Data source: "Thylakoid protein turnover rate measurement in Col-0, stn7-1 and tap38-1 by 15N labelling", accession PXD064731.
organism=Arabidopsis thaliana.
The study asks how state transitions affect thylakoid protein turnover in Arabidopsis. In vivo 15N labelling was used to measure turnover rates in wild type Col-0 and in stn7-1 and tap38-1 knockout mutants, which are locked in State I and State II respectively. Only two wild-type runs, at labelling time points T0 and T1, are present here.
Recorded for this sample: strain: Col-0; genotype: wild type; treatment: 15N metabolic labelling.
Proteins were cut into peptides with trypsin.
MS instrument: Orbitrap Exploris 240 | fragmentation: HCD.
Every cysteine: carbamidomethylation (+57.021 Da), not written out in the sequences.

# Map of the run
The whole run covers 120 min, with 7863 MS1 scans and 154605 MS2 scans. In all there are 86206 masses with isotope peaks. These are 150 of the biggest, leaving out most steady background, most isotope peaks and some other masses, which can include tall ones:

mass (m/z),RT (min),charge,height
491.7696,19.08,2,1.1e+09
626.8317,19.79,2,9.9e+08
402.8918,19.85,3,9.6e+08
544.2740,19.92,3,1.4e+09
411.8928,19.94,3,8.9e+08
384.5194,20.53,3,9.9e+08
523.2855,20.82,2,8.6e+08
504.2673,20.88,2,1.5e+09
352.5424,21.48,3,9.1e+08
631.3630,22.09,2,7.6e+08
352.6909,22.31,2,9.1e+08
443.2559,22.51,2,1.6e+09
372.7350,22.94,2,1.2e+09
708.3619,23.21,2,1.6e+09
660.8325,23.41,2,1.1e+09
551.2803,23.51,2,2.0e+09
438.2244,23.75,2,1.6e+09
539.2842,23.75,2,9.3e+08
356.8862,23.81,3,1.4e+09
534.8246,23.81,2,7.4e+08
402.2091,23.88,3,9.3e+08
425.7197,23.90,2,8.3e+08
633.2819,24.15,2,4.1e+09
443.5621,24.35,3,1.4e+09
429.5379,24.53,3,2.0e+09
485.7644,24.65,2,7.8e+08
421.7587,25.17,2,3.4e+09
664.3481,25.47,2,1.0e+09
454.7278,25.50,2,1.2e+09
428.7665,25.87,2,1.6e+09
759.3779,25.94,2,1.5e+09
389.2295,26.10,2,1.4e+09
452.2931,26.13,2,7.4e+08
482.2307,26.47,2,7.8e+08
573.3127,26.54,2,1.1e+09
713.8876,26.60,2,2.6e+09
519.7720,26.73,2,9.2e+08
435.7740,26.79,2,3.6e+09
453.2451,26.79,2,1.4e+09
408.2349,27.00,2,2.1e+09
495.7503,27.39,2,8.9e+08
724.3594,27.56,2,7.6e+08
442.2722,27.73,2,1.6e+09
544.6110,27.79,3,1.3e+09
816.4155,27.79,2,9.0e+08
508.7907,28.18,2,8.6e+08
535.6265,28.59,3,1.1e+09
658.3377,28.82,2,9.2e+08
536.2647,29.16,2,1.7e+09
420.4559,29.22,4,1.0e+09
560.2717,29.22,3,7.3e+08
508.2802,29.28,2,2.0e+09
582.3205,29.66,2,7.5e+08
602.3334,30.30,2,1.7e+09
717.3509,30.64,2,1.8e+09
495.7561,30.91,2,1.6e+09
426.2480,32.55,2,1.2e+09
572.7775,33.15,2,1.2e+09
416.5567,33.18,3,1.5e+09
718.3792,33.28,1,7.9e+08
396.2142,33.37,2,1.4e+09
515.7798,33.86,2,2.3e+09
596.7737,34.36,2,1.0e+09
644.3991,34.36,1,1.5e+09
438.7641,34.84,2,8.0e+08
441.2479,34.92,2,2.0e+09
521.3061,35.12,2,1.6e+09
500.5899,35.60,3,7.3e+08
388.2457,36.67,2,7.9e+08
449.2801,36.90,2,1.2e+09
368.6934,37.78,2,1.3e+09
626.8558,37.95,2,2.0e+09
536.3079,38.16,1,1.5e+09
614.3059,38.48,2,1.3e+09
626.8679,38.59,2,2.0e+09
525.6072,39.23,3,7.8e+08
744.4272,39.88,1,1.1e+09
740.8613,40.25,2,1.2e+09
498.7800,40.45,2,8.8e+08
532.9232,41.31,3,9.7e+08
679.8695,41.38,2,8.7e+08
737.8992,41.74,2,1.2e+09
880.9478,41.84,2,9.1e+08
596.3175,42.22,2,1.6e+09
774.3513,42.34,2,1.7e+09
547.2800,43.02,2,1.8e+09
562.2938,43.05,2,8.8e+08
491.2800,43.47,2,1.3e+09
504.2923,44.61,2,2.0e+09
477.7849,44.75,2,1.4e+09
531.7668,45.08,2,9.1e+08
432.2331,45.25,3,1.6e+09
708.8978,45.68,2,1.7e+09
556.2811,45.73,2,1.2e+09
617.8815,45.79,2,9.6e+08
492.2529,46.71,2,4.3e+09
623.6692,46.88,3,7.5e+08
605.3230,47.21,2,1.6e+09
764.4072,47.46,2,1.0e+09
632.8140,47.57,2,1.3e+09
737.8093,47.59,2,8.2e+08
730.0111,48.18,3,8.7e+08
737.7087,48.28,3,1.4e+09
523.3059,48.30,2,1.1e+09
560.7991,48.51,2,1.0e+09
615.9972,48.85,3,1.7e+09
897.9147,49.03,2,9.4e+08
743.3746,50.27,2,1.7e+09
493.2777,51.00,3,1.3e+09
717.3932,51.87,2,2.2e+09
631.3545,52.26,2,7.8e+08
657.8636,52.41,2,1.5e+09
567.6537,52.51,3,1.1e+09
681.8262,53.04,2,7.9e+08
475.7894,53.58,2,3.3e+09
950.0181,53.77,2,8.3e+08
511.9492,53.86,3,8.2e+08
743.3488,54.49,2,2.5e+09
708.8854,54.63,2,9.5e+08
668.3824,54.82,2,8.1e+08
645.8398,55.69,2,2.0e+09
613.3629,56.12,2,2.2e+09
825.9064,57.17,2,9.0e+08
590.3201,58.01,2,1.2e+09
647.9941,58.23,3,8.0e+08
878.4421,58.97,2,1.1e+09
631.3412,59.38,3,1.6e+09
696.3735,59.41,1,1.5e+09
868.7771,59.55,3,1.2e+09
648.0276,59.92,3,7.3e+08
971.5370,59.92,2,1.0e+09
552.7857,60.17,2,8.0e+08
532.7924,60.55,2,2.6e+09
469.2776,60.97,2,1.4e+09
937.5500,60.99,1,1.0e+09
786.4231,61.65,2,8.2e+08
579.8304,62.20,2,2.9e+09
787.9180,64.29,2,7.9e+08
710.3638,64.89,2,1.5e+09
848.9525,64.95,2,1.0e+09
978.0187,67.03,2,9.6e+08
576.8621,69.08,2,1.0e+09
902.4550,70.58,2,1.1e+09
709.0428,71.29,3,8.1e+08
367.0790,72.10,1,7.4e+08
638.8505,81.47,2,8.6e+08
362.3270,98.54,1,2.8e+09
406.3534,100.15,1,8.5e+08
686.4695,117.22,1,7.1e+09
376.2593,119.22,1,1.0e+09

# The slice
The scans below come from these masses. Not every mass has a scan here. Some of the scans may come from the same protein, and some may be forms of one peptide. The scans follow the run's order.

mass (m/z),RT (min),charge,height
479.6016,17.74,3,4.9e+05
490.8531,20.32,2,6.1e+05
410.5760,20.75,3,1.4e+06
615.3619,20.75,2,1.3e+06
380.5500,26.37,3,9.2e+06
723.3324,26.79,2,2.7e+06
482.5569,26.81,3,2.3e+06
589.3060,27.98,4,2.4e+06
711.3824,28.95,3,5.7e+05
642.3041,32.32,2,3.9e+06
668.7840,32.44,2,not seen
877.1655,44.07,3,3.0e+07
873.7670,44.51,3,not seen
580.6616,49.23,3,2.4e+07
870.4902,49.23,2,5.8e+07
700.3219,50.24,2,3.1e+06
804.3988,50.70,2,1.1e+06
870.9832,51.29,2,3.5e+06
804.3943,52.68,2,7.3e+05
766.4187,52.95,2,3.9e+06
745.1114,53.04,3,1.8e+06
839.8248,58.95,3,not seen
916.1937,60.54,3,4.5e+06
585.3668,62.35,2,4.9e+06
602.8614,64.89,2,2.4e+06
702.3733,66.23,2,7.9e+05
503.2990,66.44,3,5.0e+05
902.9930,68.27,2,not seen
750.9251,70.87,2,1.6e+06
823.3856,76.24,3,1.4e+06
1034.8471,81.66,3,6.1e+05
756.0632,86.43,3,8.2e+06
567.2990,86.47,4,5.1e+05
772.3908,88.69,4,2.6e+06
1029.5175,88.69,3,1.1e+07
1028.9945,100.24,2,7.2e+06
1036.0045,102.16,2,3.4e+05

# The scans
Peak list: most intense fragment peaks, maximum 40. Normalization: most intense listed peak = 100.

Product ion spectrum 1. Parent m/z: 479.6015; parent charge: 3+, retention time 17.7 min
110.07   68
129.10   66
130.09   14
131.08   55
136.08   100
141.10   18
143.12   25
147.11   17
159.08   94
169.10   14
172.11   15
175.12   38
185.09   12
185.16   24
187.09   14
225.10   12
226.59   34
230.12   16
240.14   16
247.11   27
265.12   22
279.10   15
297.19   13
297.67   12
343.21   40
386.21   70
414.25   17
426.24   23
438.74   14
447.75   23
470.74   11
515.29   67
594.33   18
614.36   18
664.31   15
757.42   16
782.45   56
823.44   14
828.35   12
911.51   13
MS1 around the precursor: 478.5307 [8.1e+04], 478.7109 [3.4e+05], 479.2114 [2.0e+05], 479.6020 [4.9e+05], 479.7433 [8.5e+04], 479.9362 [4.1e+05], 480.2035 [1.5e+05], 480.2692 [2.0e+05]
Matched peaks: [(175.12, "y1+ +R"), (343.21, "y3+ +PA"), (172.11, "y3++"), (414.25, "y4+ +A"), (515.29, "y5+ +T"), (614.36, "y6+ +V"), (782.45, "y8+ +PA"), (911.51, "y9+ +E"), (159.08, "b2+ +SA"), (230.12, "b3+ +A"), (823.44, "b9+"), (131.08, "a2+"), (240.14, "int(AAP)"), (297.19, "int(PAK)"), (426.24, "int(PAKE)"), (594.33, "int(PAKEPA)")]
Best candidate: SAAPAKEPAVTAPAR, very high, 99%

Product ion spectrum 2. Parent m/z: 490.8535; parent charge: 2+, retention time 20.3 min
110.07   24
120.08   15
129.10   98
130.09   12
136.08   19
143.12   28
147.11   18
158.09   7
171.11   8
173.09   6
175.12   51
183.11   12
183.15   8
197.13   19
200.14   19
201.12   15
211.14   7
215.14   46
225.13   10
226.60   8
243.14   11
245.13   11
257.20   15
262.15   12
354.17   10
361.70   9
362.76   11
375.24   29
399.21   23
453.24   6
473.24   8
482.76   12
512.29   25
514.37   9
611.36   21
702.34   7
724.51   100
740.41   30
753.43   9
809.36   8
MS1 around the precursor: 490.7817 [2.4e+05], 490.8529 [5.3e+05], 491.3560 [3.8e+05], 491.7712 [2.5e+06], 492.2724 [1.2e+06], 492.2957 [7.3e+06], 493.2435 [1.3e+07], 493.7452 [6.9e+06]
Matched peaks: [(175.12, "y1+ +R"), (514.37, "y4+ +ILL"), (724.51, "y6+ +PL"), (362.76, "y6++"), (257.20, "b2+ +KK"), (158.09, "y1-NH3+")]
Best candidate: KKPLILLR, high, 90%
Probable co-eluting peptide: ELEVIHSR, 2+, precursor 491.77. Ions: b2+ 243.14, y2+ 262.15, y3+ 399.21, y4+ 512.29, y5+ 611.36, y6+ 740.41

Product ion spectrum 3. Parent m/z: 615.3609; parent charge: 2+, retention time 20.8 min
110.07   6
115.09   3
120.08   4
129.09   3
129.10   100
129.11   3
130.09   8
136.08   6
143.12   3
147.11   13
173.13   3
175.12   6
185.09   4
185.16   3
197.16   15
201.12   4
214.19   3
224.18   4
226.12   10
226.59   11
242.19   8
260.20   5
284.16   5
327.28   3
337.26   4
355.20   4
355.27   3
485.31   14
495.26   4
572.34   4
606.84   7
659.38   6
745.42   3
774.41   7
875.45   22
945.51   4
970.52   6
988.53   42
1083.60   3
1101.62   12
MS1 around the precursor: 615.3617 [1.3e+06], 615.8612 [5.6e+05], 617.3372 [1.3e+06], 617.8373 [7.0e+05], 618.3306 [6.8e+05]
Matched peaks: [(147.11, "y1+ +K"), (260.20, "y2+ +L"), (485.31, "y4+ +PQ"), (572.34, "y5+ +S"), (659.38, "y6+ +S"), (774.41, "y7+ +D"), (875.45, "y8+ +T"), (988.53, "y9+ +L"), (1101.62, "y10+ +I"), (242.19, "b2+ +KI"), (355.27, "b3+ +L"), (745.42, "b7+"), (970.52, "b9+ +PQ"), (1083.60, "b10+ +L"), (129.10, "y1-H2O+"), (130.09, "y1-NH3+"), (224.18, "b2-H2O+"), (337.26, "b3-H2O+"), (214.19, "a2+"), (327.28, "a3+"), (606.84, "parent-NH3++"), (185.09, "int(SP)"), (226.12, "int(PQ)")]
Best candidate: KILTDSSPQLK, very high, 99%

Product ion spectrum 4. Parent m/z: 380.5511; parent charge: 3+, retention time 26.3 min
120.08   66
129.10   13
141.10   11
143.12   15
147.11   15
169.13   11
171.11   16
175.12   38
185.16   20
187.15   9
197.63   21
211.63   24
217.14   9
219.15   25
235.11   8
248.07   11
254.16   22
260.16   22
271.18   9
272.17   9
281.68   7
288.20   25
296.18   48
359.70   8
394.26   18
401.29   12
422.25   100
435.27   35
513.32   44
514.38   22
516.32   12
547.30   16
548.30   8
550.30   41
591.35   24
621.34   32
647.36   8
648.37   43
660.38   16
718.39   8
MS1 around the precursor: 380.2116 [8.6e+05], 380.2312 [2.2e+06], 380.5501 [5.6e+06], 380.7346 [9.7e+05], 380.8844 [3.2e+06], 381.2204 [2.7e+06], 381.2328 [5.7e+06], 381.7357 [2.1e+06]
Matched peaks: [(175.12, "y1+ +R"), (288.20, "y2+ +L"), (435.27, "y3+ +F"), (550.30, "y4+ +D"), (621.34, "y5+ +A"), (718.39, "y6+ +P"), (359.70, "y6++"), (254.16, "b2+ +PR"), (422.25, "b4+ +PA"), (211.63, "b4++"), (260.16, "b5++ +P"), (271.18, "y2-NH3+"), (394.26, "a4+"), (120.08, "immonium F")]
Best candidate: PRPAPADFLR, very high, 99%

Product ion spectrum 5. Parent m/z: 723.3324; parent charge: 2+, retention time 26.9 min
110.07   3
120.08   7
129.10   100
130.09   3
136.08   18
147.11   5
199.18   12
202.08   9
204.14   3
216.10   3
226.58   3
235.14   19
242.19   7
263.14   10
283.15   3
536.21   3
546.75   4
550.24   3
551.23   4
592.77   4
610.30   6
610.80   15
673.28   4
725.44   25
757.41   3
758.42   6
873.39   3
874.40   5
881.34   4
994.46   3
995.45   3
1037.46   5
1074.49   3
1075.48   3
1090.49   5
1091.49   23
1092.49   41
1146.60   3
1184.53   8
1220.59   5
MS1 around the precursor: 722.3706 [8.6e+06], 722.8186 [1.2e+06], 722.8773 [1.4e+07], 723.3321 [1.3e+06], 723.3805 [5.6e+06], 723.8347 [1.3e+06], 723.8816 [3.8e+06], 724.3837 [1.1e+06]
Matched peaks: [(147.11, "y1+ +K"), (536.21, "y4+ +NCD"), (673.28, "y5+ +H"), (873.39, "y7+ +SI"), (263.14, "b2+ +YV"), (1184.53, "b9+"), (592.77, "b9++"), (129.10, "y1-H2O+"), (130.09, "y1-NH3+"), (235.14, "a2+"), (110.07, "immonium H"), (120.08, "immonium F"), (136.08, "immonium Y")]
Best candidate: YVFYSIHNCDK, very high, 99%

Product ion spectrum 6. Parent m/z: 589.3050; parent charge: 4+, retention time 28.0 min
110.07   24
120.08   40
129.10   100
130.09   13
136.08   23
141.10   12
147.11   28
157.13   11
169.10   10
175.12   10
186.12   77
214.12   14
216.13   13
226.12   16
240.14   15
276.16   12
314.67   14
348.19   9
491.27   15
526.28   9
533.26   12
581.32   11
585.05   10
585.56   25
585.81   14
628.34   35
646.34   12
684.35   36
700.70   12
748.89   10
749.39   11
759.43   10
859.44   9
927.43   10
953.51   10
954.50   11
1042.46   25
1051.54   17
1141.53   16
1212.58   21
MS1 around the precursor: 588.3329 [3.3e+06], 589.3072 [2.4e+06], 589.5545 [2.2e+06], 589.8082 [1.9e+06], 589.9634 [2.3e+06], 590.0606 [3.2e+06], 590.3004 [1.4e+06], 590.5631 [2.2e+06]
Matched peaks: [(147.11, "y1+ +K"), (276.16, "y2+ +E"), (533.26, "y5+ +AGE"), (646.34, "y6+ +L"), (759.43, "y7+ +L"), (953.51, "y9+ +GH"), (748.89, "y15++"), (186.12, "b2+ +KG"), (491.27, "b5+ +PAH"), (348.19, "b7++ +FG"), (129.10, "y1-H2O+"), (130.09, "y1-NH3+"), (169.10, "b2-NH3+"), (585.05, "parent-NH3++++"), (226.12, "int(GPA)"), (110.07, "immonium H"), (120.08, "immonium F"), (136.08, "immonium Y"), (749.39, "y15++ iso1"), (954.50, "y9+ iso1")]
Best candidate: KGPAHFGYGSGTLQGHLLAGEEK, high, 90%

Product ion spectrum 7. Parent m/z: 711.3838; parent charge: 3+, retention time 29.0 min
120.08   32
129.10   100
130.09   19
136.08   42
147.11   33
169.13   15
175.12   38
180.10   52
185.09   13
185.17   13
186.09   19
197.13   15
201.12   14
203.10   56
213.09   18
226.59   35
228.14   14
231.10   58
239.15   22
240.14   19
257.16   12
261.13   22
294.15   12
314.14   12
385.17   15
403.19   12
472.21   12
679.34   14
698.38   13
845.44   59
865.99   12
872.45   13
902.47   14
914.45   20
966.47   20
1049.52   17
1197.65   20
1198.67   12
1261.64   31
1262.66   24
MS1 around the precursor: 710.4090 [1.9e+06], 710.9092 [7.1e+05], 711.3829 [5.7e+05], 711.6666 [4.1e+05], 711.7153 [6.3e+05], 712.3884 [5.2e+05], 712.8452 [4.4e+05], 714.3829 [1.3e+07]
Matched peaks: [(147.11, "y1+ +K"), (294.15, "y2+ +M(ox)"), (679.34, "y6+"), (966.47, "y9+ +GTE"), (1261.64, "y12+ +PVV"), (231.10, "b2+ +TE"), (403.19, "b4+ +TA"), (129.10, "y1-H2O+"), (130.09, "y1-NH3+"), (845.44, "y8-CH4SO+"), (902.47, "y9-CH4SO+"), (1197.65, "y12-CH4SO+"), (213.09, "b2-H2O+"), (314.14, "b3-H2O+"), (385.17, "b4-H2O+"), (203.10, "a2+")]
Best candidate: TETALVQKPVVGTESNIAM(ox)K, high, 90%

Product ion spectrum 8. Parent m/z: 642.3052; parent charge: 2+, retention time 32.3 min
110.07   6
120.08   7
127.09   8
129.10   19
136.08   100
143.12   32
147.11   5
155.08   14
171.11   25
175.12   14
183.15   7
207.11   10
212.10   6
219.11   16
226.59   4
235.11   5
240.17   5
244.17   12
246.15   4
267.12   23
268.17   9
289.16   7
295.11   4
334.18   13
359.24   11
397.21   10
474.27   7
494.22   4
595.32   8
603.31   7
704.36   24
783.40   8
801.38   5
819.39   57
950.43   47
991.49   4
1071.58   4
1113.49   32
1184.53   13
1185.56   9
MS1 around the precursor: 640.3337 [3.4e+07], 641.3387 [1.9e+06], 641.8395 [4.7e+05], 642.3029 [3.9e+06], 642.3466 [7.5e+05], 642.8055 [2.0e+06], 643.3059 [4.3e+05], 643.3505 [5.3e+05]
Matched peaks: [(175.12, "y1+ +R"), (246.15, "y2+ +A"), (359.24, "y3+ +I"), (474.27, "y4+ +D"), (603.31, "y5+ +Q(deam)"), (704.36, "y6+ +T"), (819.39, "y7+ +D"), (950.43, "y8+ +M"), (1113.49, "y9+ +Y"), (1184.53, "y10+ +A"), (171.11, "b2+ +VA"), (334.18, "b3+ +Y"), (801.38, "y7-H2O+"), (143.12, "a2+"), (207.11, "int(AY-CO)"), (235.11, "int(AY)"), (267.12, "int(YM-CO)"), (295.11, "int(YM)"), (136.08, "immonium Y")]
Best candidate: VAYMDTQ(deam)DIAR, very high, 99%

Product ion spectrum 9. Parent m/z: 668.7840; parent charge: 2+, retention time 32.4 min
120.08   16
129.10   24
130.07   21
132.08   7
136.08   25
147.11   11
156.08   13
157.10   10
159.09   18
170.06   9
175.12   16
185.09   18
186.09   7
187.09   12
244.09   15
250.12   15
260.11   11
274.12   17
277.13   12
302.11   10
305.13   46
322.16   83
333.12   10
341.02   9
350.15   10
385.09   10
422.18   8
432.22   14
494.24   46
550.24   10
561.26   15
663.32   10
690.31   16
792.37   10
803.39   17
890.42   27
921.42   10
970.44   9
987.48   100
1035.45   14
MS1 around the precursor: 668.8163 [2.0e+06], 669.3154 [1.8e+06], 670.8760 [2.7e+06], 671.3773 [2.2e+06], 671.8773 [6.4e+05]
Matched peaks: [(175.12, "y1+ +R"), (422.18, "y3+ +SC"), (550.24, "y4+ +Q"), (663.32, "y5+ +L"), (792.37, "y6+ +E"), (921.42, "y7+ +E"), (1035.45, "y8+ +N"), (302.11, "b2+ +DW"), (274.12, "a2+"), (159.09, "immonium W")]
Best candidate: DWNEELQSCR, very high, 98%
Probable co-eluting peptide: WYPSIEEGNNK, 2+, precursor 668.81. Ions: y1+ 147.11, b2+ 350.15, y4+ 432.22, y5+ 561.26, y6+ 690.31, y7+ 803.39, y8+ 890.42, y9+ 987.48

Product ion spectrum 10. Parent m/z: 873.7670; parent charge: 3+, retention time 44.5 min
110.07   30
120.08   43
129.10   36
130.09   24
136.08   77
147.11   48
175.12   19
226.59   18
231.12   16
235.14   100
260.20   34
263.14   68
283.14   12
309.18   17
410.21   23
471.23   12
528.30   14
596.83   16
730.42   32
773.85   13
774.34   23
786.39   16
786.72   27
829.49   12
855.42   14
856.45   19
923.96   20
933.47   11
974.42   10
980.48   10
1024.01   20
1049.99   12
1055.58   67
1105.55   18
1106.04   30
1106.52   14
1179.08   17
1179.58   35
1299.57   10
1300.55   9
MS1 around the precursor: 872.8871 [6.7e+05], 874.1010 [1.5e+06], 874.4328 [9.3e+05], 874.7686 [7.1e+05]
Matched peaks: [(147.11, "y1+ +K"), (260.20, "y2+ +I"), (730.42, "y6+"), (829.49, "y7+ +V"), (1055.58, "y9+ +PE"), (528.30, "y9++"), (596.83, "y10++ +H"), (855.42, "y14++"), (923.96, "y15++ +H"), (980.48, "y16++ +I"), (1024.01, "y17++ +S"), (1105.55, "y18++ +Y"), (1179.08, "y19++ +F"), (786.39, "y19+++"), (263.14, "b2+ +YV"), (410.21, "b3+ +F"), (129.10, "y1-H2O+"), (130.09, "y1-NH3+"), (773.85, "b12-H2O++"), (774.34, "b12-NH3++"), (235.14, "a2+"), (471.23, "int(PLME)"), (110.07, "immonium H"), (120.08, "immonium F"), (136.08, "immonium Y"), (786.72, "y19+++ iso1"), (1106.04, "y18++ iso1"), (1179.58, "y19++ iso1")]
Best candidate: YVFYSIHNCDKHPEVPLMEIK, very high, 99%

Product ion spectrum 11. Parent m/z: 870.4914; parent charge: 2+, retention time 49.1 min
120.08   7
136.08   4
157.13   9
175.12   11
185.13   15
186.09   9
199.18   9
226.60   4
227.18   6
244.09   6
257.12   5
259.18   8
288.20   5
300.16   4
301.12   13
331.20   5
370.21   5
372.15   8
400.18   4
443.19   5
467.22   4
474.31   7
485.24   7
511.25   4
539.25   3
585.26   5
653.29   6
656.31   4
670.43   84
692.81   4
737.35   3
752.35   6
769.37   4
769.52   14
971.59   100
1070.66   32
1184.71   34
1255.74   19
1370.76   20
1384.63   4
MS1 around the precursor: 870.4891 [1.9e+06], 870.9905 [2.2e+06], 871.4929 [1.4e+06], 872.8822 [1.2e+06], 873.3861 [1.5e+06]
Matched peaks: [(175.12, "y1+ +R"), (288.20, "y2+ +L"), (474.31, "y4+ +SV"), (670.43, "y6+ +PV"), (971.59, "y9+ +TTV"), (1070.66, "y10+ +V"), (1184.71, "y11+ +N"), (1255.74, "y12+ +A"), (1370.76, "y13+ +D"), (185.13, "b2+ +LA"), (370.21, "b4+ +GQ"), (485.24, "b5+ +D"), (467.22, "b5-H2O+"), (539.25, "b6-NH3+"), (653.29, "b7-NH3+"), (752.35, "b8-NH3+"), (157.13, "a2+"), (186.09, "int(GQ)"), (244.09, "int(QD)"), (257.12, "int(AGQ)"), (301.12, "int(GQD)"), (372.15, "int(AGQD)"), (400.18, "int(DANV)")]
Best candidate: LAGQDANVTTVPVSVLR, very high, 99%

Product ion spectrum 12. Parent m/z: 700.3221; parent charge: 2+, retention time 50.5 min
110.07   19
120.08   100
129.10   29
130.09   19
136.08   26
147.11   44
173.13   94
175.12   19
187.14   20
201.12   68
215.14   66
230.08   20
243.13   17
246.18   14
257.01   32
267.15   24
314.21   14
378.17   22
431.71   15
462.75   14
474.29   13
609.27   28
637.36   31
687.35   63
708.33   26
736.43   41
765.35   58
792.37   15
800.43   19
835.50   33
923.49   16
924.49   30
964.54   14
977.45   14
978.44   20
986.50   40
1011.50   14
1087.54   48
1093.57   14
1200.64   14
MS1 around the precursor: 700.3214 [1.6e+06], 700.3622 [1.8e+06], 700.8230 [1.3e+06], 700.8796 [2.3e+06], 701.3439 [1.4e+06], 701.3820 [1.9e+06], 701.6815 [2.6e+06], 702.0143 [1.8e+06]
Matched peaks: none
Best candidate: none found

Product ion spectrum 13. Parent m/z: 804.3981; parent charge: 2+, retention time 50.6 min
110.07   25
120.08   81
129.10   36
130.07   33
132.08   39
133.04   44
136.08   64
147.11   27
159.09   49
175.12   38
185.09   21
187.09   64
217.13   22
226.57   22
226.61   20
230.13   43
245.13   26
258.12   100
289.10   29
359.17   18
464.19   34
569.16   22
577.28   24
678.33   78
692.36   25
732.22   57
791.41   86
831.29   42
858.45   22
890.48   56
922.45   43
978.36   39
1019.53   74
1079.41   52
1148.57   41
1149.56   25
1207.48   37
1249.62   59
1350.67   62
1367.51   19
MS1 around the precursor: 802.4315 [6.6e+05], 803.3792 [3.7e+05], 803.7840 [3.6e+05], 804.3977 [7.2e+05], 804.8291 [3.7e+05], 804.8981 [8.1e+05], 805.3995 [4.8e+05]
Matched peaks: [(175.12, "y1+ +R"), (464.19, "y3+ +CE"), (577.28, "y4+ +L"), (678.33, "y5+ +T"), (791.41, "y6+ +I"), (890.48, "y7+ +V"), (1019.53, "y8+ +E"), (1148.57, "y9+ +Q(deam)"), (1249.62, "y10+ +T"), (1350.67, "y11+ +T"), (258.12, "b2+ +AW"), (359.17, "b3+ +T"), (230.13, "a2+"), (133.04, "immonium C(cam)"), (159.09, "immonium W")]
Best candidate: AWTTQ(deam)EVITLCER, very high, 99%

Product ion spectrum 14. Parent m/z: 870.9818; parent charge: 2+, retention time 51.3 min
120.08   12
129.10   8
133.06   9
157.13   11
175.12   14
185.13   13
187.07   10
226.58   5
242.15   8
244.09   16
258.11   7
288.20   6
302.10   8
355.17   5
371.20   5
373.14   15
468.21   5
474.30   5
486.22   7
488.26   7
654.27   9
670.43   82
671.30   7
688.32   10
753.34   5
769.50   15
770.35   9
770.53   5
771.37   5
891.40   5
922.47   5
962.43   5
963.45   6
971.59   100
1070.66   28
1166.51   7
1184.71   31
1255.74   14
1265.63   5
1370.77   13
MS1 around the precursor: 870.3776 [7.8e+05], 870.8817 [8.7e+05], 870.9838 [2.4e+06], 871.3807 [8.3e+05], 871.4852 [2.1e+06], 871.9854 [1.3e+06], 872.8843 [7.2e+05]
Compared with scan 11, this peptide measures about 0.98 Da heavier. The peaks in common include scan 11's y2+, y4+, y6+, y9+, y10+, y11+, y12+ and y13+. Moved by the same mass: that scan's b4+ to 371.20, b5+ to 486.22.
Matched peaks: [(175.12, "y1+ +R"), (288.20, "y2+ +L"), (474.30, "y4+ +SV"), (670.43, "y6+ +PV"), (769.50, "y7+ +V"), (971.59, "y9+ +TT"), (1070.66, "y10+ +V"), (1184.71, "y11+ +N"), (1255.74, "y12+ +A"), (1370.77, "y13+ +D"), (185.13, "b2+ +LA"), (242.15, "b3+ +G"), (371.20, "b4+ +Q(deam)"), (486.22, "b5+ +D"), (671.30, "b7+ +AN"), (468.21, "b5-H2O+"), (654.27, "b7-NH3+"), (753.34, "b8-NH3+"), (157.13, "a2+"), (187.07, "int(GQ(deam))"), (258.11, "int(AGQ(deam))"), (302.10, "int(GQ(deam)D)"), (373.14, "int(AGQ(deam)D)")]
Best candidate: LAGQ(deam)DANVTTVPVSVLR, very high, 99%

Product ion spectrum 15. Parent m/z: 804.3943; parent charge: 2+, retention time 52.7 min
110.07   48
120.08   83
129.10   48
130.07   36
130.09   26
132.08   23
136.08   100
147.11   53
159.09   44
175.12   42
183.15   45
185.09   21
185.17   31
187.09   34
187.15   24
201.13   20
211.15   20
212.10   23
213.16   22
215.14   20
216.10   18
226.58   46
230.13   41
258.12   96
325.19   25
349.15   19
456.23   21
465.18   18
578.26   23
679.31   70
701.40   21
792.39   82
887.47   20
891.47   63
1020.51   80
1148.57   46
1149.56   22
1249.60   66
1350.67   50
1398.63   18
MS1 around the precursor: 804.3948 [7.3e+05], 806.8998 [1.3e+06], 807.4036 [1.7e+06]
Matched peaks: none
Best candidate: none found

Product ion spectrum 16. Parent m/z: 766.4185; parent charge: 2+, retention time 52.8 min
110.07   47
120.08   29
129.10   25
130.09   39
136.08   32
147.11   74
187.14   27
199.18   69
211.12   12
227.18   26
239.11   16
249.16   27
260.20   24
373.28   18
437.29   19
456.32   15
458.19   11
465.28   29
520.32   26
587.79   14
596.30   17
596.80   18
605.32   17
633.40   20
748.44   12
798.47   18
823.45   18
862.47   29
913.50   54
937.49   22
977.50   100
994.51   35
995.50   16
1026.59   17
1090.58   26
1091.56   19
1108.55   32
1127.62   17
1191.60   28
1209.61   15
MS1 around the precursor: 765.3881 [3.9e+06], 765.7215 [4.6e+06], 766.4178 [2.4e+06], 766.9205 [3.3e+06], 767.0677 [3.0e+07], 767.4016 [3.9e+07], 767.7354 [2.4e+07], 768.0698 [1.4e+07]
Matched peaks: [(147.11, "y1+ +K"), (1127.62, "y9+"), (129.10, "y1-H2O+"), (130.09, "y1-NH3+"), (249.16, "a2+"), (120.08, "immonium F"), (136.08, "immonium Y")]
Best candidate: YLQDYFSNILKK, low, 60%
Probable co-eluting peptide: IITHPNFNGNTLDNDIM(ox)LIK, 3+, precursor 767.07. Ions: b2+ 227.18, y2+ 260.20, y3+ 373.28, b4+ 465.28, y4+ 520.32, y5+ 633.40, b7+ 823.45, y7+ 862.47, b8+ 937.49, y8+ 977.50, b9+ 994.51, y9+ 1090.58, b10+ 1108.55

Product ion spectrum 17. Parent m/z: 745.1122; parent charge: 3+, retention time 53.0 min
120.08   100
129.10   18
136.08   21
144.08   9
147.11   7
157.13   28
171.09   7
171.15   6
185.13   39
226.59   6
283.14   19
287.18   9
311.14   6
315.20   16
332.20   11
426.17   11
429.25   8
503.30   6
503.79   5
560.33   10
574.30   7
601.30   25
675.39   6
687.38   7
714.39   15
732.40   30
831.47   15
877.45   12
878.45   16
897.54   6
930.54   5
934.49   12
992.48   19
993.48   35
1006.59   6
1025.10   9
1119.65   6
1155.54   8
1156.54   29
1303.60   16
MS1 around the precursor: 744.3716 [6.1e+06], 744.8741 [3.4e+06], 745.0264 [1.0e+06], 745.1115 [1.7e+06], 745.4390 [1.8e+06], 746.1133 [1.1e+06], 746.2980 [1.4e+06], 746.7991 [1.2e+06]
Matched peaks: [(503.30, "y5+"), (675.39, "y7+ +AT"), (732.40, "y8+ +G"), (831.47, "y9+ +V"), (930.54, "y10+ +V"), (897.54, "y18++"), (1025.10, "y21++ +PGT"), (185.13, "b2+ +LA"), (429.25, "y4-NH3+"), (714.39, "y8-H2O+"), (157.13, "a2+")]
Best candidate: LAPGTPVRPTSILVVGATGTLGR, high, 90%

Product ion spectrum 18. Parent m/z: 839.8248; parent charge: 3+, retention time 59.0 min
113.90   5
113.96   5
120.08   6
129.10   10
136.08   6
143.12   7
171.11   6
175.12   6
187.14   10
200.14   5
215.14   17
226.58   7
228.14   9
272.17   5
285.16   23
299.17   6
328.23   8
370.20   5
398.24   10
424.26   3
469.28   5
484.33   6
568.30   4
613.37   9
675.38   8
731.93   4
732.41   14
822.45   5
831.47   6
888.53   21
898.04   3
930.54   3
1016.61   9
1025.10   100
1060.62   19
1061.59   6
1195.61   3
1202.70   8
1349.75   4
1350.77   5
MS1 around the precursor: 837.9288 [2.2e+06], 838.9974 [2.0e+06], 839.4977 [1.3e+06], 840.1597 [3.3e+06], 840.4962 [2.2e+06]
Relative to scan 17, the neutral mass is about 284.14 Da heavier. Shared peaks include scan 17's y7+, y8+, y9+, y10+ and y21++.
Matched peaks: [(175.12, "y1+ +R"), (675.38, "y7+"), (732.41, "y8+ +G"), (831.47, "y9+ +V"), (930.54, "y10+ +V"), (1025.10, "y21++"), (1060.62, "y22++ +A"), (171.11, "b2+ +AV"), (285.16, "b3+ +N"), (398.24, "b4+ +L"), (469.28, "b5+ +A"), (613.37, "y13-H2O++"), (888.53, "y18-H2O++"), (143.12, "a2+"), (187.14, "int(TL-CO)"), (200.14, "int(NL-CO)"), (215.14, "int(TL)"), (228.14, "int(NL)")]
Best candidate: AVNLAPGTPVRPTSILVVGATGTLGR, high, 90%

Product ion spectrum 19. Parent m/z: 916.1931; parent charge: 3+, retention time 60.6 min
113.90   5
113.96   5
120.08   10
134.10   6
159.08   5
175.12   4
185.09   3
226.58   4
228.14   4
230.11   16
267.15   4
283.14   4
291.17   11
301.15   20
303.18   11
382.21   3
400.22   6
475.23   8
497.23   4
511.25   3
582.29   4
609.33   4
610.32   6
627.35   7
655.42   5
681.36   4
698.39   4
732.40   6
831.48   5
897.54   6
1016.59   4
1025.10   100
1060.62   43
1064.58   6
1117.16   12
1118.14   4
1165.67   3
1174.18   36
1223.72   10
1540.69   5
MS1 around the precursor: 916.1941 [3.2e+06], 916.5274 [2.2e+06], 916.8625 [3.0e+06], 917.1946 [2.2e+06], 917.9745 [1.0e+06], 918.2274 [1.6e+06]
Against scan 18, the neutral mass is about 229.10 Da heavier. Recurring here: scan 18's y1+, y8+, y9+, y21++ and y22++. Shifted by that mass: scan 18's b2+ to 400.22 (b5+ here), b4+ to 627.35 (b7+ here), b5+ to 698.39 (b8+ here).
Matched peaks: [(175.12, "y1+ +R"), (732.40, "y8+"), (831.48, "y9+ +V"), (897.54, "y18++"), (1025.10, "y21++ +PGT"), (1060.62, "y22++ +A"), (1117.16, "y23++ +L"), (1174.18, "y24++ +N"), (1223.72, "y25++ +V"), (159.08, "b2+ +SA"), (230.11, "b3+ +A"), (301.15, "b4+ +A"), (400.22, "b5+ +V"), (627.35, "b7+ +NL"), (698.39, "b8+ +A"), (1016.59, "y21-NH3++"), (1165.67, "y24-NH3++"), (283.14, "b4-H2O+"), (382.21, "b5-H2O+"), (497.23, "b6-NH3+"), (609.33, "b7-H2O+"), (610.32, "b7-NH3+"), (681.36, "b8-NH3+"), (228.14, "int(NL)")]
Best candidate: SAAAVNLAPGTPVRPTSILVVGATGTLGR, high, 90%

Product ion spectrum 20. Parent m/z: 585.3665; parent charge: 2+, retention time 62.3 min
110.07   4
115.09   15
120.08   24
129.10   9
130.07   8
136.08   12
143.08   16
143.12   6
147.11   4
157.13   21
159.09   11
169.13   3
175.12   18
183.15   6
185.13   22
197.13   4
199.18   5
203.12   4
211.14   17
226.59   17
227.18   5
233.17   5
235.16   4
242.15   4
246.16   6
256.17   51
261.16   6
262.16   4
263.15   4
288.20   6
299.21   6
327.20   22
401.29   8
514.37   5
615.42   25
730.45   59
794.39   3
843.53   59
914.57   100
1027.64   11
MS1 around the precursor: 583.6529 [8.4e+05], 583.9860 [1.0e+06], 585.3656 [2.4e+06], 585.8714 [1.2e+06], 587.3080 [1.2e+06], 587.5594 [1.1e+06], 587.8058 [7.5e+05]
Matched peaks: [(175.12, "y1+ +R"), (288.20, "y2+ +L"), (401.29, "y3+ +I"), (514.37, "y4+ +L"), (615.42, "y5+ +T"), (730.45, "y6+ +D"), (843.53, "y7+ +L"), (914.57, "y8+ +A"), (143.08, "b2+ +AA"), (256.17, "b3+ +I"), (327.20, "b4+ +A"), (299.21, "y5-H2O++"), (115.09, "a2+"), (157.13, "int(AI-CO)"), (185.13, "int(AI)"), (199.18, "int(LI-CO)"), (227.18, "int(LI)")]
Best candidate: AAIALDTLILR, very high, 99%

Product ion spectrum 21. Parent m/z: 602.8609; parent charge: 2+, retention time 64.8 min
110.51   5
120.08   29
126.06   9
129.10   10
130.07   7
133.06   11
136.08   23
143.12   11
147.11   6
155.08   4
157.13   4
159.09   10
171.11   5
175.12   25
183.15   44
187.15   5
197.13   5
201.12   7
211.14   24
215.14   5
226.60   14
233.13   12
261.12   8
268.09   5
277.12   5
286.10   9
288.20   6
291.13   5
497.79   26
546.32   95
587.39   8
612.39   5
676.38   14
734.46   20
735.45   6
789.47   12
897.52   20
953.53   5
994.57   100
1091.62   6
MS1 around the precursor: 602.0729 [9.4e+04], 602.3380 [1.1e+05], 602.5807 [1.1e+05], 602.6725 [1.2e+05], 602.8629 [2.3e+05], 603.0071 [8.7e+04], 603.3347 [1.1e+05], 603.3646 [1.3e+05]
Matched peaks: [(175.12, "y1+ +R"), (288.20, "y2+ +I"), (587.39, "y5+ +SLV"), (734.46, "y6+ +F"), (897.52, "y7+ +Y"), (994.57, "y8+ +P"), (497.79, "y8++"), (1091.62, "y9+ +P"), (546.32, "y9++"), (211.14, "b2+ +IP"), (183.15, "a2+"), (201.12, "int(SL)"), (233.13, "int(PY-CO)"), (261.12, "int(PY)"), (120.08, "immonium F"), (136.08, "immonium Y")]
Best candidate: IPPYFSLVIR, very high, 99%

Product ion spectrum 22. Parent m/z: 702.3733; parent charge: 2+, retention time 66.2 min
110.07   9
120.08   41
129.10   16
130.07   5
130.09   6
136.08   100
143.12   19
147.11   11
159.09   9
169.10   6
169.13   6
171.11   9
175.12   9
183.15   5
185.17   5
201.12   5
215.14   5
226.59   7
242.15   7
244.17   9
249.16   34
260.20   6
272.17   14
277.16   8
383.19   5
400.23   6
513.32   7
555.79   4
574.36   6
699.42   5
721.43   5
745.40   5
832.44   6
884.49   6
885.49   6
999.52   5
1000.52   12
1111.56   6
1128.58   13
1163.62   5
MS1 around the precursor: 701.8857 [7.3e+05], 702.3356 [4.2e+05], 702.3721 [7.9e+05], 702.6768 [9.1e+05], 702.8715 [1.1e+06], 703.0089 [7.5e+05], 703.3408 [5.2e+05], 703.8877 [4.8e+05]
Matched peaks: [(147.11, "y1+ +K"), (260.20, "y2+ +L"), (574.36, "y5+ +SNI"), (721.43, "y6+ +F"), (884.49, "y7+ +Y"), (999.52, "y8+ +D"), (277.16, "b2+ +YL"), (129.10, "y1-H2O+"), (130.09, "y1-NH3+"), (249.16, "a2+"), (242.15, "int(LQ)"), (120.08, "immonium F"), (136.08, "immonium Y"), (885.49, "y7+ iso1")]
Best candidate: YLQDYFSNILK, high, 90%

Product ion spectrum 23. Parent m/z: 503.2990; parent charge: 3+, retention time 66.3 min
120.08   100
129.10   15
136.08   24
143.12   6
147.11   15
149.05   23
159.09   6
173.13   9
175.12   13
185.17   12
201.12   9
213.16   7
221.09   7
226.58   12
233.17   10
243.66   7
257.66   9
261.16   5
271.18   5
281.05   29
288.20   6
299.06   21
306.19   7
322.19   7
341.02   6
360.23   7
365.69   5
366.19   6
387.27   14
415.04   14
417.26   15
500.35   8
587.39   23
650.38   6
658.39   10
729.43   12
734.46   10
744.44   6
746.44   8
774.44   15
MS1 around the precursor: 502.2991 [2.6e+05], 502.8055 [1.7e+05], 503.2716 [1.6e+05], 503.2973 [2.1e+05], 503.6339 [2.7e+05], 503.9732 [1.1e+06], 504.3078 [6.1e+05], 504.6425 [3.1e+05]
Against scan 21, this peptide measures about 303.17 Da heavier. Recurring here: scan 21's y1+, y2+, y5+ and y6+.
Matched peaks: [(175.12, "y1+ +R"), (288.20, "y2+ +I"), (387.27, "y3+ +V"), (500.35, "y4+ +L"), (587.39, "y5+ +S"), (734.46, "y6+ +F"), (417.26, "b3+ +FRI"), (257.66, "b4++ +P"), (306.19, "b5++ +P"), (774.44, "b6+ +Y"), (271.18, "y2-NH3+"), (658.39, "b11-H2O++"), (746.44, "a6+"), (173.13, "int(SL-CO)"), (185.17, "int(LV-CO)"), (201.12, "int(SL)"), (213.16, "int(LV)"), (120.08, "immonium F"), (136.08, "immonium Y")]
Best candidate: FRIPPYFSLVIR, very high, 99%

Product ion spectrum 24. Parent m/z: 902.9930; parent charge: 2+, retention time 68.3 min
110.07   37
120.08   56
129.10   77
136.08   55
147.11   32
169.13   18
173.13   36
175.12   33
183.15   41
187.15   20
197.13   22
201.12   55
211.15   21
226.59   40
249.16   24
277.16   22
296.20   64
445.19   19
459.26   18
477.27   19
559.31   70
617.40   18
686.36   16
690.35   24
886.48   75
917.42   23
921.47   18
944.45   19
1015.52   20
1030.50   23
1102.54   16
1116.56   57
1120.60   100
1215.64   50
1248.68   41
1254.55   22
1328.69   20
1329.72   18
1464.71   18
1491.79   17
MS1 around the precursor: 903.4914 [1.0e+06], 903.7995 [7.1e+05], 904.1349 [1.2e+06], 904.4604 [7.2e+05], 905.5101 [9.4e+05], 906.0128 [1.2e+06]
Matched peaks: [(147.11, "y1+ +K"), (559.31, "y5+"), (690.35, "y6+ +M"), (886.48, "y8+ +PV"), (1015.52, "y9+ +E"), (1116.56, "y10+ +T"), (1215.64, "y11+ +V"), (1491.79, "y13+ +YI"), (201.12, "b2+ +VT"), (477.27, "b4+ +IY"), (129.10, "y1-H2O+"), (296.20, "b3-H2O+"), (459.26, "b4-H2O+"), (173.13, "a2+"), (169.13, "int(PV-CO)"), (183.15, "int(PL-CO)"), (197.13, "int(PV)"), (211.15, "int(PL)"), (249.16, "int(IY-CO)"), (277.16, "int(IY)"), (136.08, "immonium Y")]
Best candidate: VTIYIVTEPVMPLSDK, very high, 99%

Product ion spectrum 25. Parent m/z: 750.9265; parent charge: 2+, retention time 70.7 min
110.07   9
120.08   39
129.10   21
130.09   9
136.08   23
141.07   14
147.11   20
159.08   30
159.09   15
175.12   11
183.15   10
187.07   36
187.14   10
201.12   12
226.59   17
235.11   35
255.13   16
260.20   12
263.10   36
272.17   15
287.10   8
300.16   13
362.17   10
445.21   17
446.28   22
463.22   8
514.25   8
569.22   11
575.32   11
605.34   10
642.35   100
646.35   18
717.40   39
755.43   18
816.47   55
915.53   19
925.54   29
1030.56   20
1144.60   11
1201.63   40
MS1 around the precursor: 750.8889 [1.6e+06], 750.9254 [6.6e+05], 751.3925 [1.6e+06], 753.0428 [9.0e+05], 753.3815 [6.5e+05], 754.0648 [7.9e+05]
Matched peaks: [(147.11, "y1+ +K"), (642.35, "y6+"), (755.43, "y7+ +L"), (925.54, "y9+ +GL"), (263.10, "b2+ +DF"), (362.17, "b3+ +V"), (463.22, "b4+ +T"), (129.10, "y1-H2O+"), (130.09, "y1-NH3+"), (445.21, "b4-H2O+"), (235.11, "a2+"), (120.08, "immonium F")]
Best candidate: DFVTLGLLPPTAEK, very high, 99%
Probable co-eluting peptide: DALGNDVVAAEWLK, 2+, precursor 750.89. Ions: b2+ 187.07, y2+ 260.20, b3+ 300.16, y3+ 446.28, y4+ 575.32, y5+ 646.35, y6+ 717.40, y7+ 816.47, y8+ 915.53, y9+ 1030.56, y10+ 1144.60, y11+ 1201.63

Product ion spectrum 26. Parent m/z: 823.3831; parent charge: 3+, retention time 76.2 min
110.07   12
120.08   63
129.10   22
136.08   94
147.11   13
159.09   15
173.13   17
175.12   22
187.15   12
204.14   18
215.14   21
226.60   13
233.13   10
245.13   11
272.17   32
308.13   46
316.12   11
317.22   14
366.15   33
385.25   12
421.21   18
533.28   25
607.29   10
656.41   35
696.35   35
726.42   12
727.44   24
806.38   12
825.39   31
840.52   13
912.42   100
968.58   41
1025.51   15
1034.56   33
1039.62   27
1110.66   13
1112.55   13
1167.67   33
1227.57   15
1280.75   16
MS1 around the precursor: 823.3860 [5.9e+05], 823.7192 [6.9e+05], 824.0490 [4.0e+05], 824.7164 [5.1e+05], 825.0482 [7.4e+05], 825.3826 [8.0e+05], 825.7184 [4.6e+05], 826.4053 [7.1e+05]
Matched peaks: [(175.12, "y1+ +R"), (272.17, "y2+ +P"), (533.28, "y4+ +NF"), (696.35, "y5+ +Y"), (825.39, "y6+ +E"), (912.42, "y7+ +S"), (1025.51, "y8+ +L"), (1112.55, "y9+ +S"), (1227.57, "y10+ +D"), (308.13, "b3+ +SGY"), (421.21, "b4+ +L"), (245.13, "int(FP)"), (316.12, "int(ADE)"), (120.08, "immonium F"), (136.08, "immonium Y")]
Best candidate: SGYLFSLSADEADSLSEYNFPR, very high, 99%

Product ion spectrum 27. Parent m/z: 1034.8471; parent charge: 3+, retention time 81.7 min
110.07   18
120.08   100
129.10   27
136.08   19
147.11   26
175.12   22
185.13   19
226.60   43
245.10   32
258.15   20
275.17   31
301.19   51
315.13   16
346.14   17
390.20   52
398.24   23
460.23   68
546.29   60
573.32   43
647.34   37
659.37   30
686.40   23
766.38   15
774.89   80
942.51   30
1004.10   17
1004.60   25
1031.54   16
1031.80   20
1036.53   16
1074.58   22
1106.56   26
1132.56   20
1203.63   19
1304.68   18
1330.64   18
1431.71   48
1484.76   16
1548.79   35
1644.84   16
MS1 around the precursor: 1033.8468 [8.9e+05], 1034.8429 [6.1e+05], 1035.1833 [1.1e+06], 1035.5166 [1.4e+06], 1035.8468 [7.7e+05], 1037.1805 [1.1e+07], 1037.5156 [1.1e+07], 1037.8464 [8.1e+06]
Matched peaks: [(147.11, "y1+ +K"), (275.17, "y2+ +Q"), (390.20, "y3+ +D"), (546.29, "y5+ +GV"), (659.37, "y6+ +L"), (1074.58, "y10+"), (1203.63, "y11+ +E"), (1304.68, "y12+ +T"), (774.89, "y14++ +PM(ox)"), (185.13, "b2+ +LA"), (647.34, "b6+"), (129.10, "y1-H2O+"), (258.15, "y2-NH3+"), (1484.76, "y14-CH4SO+"), (766.38, "y14-NH3++"), (1132.56, "b11-H2O+"), (245.10, "int(PM(ox))"), (346.14, "int(PM(ox)T)"), (120.08, "immonium F")]
Best candidate: LAFSEVLSSDTVFSAPM(ox)TETNSLLGVDQK, high, 90%

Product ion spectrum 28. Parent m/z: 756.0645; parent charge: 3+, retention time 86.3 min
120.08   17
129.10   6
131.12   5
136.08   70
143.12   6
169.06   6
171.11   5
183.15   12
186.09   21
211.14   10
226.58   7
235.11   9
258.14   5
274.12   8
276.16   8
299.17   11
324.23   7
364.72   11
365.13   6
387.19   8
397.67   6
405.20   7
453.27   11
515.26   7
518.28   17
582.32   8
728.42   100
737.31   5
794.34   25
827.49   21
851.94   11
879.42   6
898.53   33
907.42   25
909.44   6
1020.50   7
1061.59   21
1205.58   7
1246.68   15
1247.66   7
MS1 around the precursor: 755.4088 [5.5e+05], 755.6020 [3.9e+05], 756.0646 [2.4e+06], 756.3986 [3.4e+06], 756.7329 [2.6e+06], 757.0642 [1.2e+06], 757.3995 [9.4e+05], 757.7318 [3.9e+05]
Matched peaks: [(276.16, "y2+ +EK"), (405.20, "y3+ +E"), (518.28, "y4+ +L"), (728.42, "y6+ +PI"), (364.72, "y6++"), (827.49, "y7+ +V"), (898.53, "y8+ +A"), (1061.59, "y9+ +Y"), (1246.68, "y11+ +GQ"), (274.12, "b2+ +LC"), (737.31, "b6+"), (794.34, "b7+ +G"), (907.42, "b8+ +L"), (1020.50, "b9+ +I"), (1205.58, "b11+ +GQ"), (129.10, "y1-H2O+"), (258.14, "y2-H2O+"), (387.19, "y3-H2O+"), (879.42, "a8+"), (143.12, "int(GL-CO)"), (171.11, "int(GL)"), (183.15, "int(PI-CO)"), (186.09, "int(QG)"), (211.14, "int(PI)"), (235.11, "int(YA)"), (299.17, "int(QGL)"), (324.23, "int(PIL)"), (365.13, "int(CGF)"), (453.27, "int(PILE)"), (582.32, "int(PILEE)"), (120.08, "immonium F"), (136.08, "immonium Y")]
Best candidate: LCGFMQGLIGQYAVPILEEK, very high, 99%

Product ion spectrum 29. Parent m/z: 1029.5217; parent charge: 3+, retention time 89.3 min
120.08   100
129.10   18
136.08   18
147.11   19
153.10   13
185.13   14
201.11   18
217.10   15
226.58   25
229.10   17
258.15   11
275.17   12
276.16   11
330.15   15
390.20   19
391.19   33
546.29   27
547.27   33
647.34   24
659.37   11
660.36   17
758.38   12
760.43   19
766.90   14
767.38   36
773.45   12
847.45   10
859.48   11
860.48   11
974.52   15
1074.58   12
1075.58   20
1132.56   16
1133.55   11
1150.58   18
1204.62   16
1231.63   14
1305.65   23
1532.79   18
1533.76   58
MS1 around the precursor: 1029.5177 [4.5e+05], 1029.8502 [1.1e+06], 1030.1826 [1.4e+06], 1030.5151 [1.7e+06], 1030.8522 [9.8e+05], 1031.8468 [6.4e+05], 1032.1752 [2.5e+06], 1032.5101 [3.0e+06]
Relative to scan 27, the neutral mass is about 15.98 Da lighter. Recurring here: scan 27's b2+, b6+, y1+, y2+, y3+, y5+, y6+ and y10+. Shifted by that mass, divided by the ion's charge: that scan's y14++ to 766.90.
Matched peaks: [(147.11, "y1+ +K"), (275.17, "y2+ +Q"), (390.20, "y3+ +D"), (546.29, "y5+ +GV"), (659.37, "y6+ +L"), (859.48, "y8+ +SL"), (1074.58, "y10+ +TN"), (1532.79, "y14+"), (766.90, "y14++"), (185.13, "b2+ +LA"), (647.34, "b6+"), (760.43, "b7+ +L"), (847.45, "b8+ +S"), (1150.58, "b11+ +SDT"), (129.10, "y1-H2O+"), (258.15, "y2-NH3+"), (758.38, "y14-NH3++"), (1132.56, "b11-H2O+"), (1231.63, "b12-H2O+"), (201.11, "int(PM-CO)"), (229.10, "int(PM)"), (330.15, "int(PMT)"), (120.08, "immonium F")]
Best candidate: LAFSEVLSSDTVFSAPMTETNSLLGVDQK, high, 90%

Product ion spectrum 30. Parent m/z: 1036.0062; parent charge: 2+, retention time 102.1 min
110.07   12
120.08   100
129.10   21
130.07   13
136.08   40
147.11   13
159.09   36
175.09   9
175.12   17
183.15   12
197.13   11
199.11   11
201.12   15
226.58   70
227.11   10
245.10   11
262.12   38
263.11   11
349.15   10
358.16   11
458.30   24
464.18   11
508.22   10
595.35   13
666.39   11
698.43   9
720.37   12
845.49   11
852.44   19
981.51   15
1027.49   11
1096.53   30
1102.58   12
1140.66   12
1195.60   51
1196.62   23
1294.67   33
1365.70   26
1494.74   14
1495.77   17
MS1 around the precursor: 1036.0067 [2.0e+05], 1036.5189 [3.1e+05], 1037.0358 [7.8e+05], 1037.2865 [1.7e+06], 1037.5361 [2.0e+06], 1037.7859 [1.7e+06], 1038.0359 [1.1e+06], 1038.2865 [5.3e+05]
Matched peaks: [(147.11, "y1+ +K"), (595.35, "y5+"), (666.39, "y6+ +A"), (852.44, "y7+ +W"), (981.51, "y8+ +E"), (1096.53, "y9+ +D"), (1195.60, "y10+ +V"), (1294.67, "y11+ +V"), (1365.70, "y12+ +A"), (1494.74, "y13+ +E"), (262.12, "b2+ +FN"), (349.15, "b3+ +S"), (464.18, "b4+ +D"), (129.10, "y1-H2O+"), (245.10, "b2-NH3+"), (1027.49, "parent-NH3++"), (201.12, "int(SL)"), (120.08, "immonium F"), (159.09, "immonium W")]
Best candidate: FNSDLEAVVDEWATSLFK, very high, 99%

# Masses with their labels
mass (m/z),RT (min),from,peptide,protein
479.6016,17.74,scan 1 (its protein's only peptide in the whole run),SAAPAKEPAVTAPAR,FLZ6 (rests on one peptide)
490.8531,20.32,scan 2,KKPLILLR,At1g71810
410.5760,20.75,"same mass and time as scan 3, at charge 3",KILTDSSPQLK,At1g71810
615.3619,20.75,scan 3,KILTDSSPQLK,At1g71810
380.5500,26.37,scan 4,PRPAPADFLR,HCF244
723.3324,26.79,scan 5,YVFYSIHNCDK,HCF244
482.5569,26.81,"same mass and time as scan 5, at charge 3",YVFYSIHNCDK,HCF244
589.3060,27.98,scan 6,KGPAHFGYGSGTLQGHLLAGEEK,At2g17695
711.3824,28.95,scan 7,TETALVQKPVVGTESNIAM(ox)K,At1g71810
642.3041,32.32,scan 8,VAYMDTQ(deam)DIAR,HCF244
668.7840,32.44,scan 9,DWNEELQSCR,FMT
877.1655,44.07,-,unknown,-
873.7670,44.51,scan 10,YVFYSIHNCDKHPEVPLMEIK,HCF244
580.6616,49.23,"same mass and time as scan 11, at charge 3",LAGQDANVTTVPVSVLR,HCF244
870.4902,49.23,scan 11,LAGQDANVTTVPVSVLR,HCF244
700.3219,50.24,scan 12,unknown,-
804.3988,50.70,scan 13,AWTTQ(deam)EVITLCER,HCF244
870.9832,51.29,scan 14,LAGQ(deam)DANVTTVPVSVLR,HCF244
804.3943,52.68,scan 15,unknown,-
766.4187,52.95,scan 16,YLQDYFSNILKK (uncertain),"HCF244, if the peptide is right"
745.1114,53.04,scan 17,LAPGTPVRPTSILVVGATGTLGR,HCF244
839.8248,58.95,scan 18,AVNLAPGTPVRPTSILVVGATGTLGR,HCF244
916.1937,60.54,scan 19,SAAAVNLAPGTPVRPTSILVVGATGTLGR,HCF244
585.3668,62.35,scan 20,AAIALDTLILR,At1g71810
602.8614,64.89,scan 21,IPPYFSLVIR,At1g71810
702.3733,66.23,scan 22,YLQDYFSNILK,HCF244
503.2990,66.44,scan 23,FRIPPYFSLVIR,At1g71810
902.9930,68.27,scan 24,VTIYIVTEPVMPLSDK,CTEXP
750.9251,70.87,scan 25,DFVTLGLLPPTAEK,At1g71810
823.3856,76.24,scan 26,SGYLFSLSADEADSLSEYNFPR,At1g71810
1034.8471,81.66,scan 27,LAFSEVLSSDTVFSAPM(ox)TETNSLLGVDQK,HCF244
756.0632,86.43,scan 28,LCGFMQGLIGQYAVPILEEK,HCF244
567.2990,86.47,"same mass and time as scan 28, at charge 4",LCGFMQGLIGQYAVPILEEK,HCF244
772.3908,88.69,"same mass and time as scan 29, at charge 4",LAFSEVLSSDTVFSAPMTETNSLLGVDQK,HCF244
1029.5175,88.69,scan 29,LAFSEVLSSDTVFSAPMTETNSLLGVDQK,HCF244
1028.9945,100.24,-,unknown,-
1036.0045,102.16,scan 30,FNSDLEAVVDEWATSLFK,At1g71810

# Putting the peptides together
- Scans 2, 3, 7, 20, 21, 23, 25, 26 and 30: 9 peptides of Uncharacterized aarF domain-containing protein kinase At1g71810, chloroplastic (At1g71810, Q94BU1). These scans cover residues 52-73, 80-87, 226-236, 248-265, 394-407, 447-458, 487-497 and 525-544 of its 692 residues.
- Scans 4, 5, 8, 10, 11, 13, 14, 17, 18, 19, 22, 27, 28 and 29: 12 peptides of Protein HIGH CHLOROPHYLL FLUORESCENCE PHENOTYPE 244, chloroplastic (HCF244, O65502). These scans cover residues 65-93, 112-121, 183-203, 222-241, 252-262, 285-314, 333-361 and 369-379 of its 395 residues. Scan 16 may belong here too.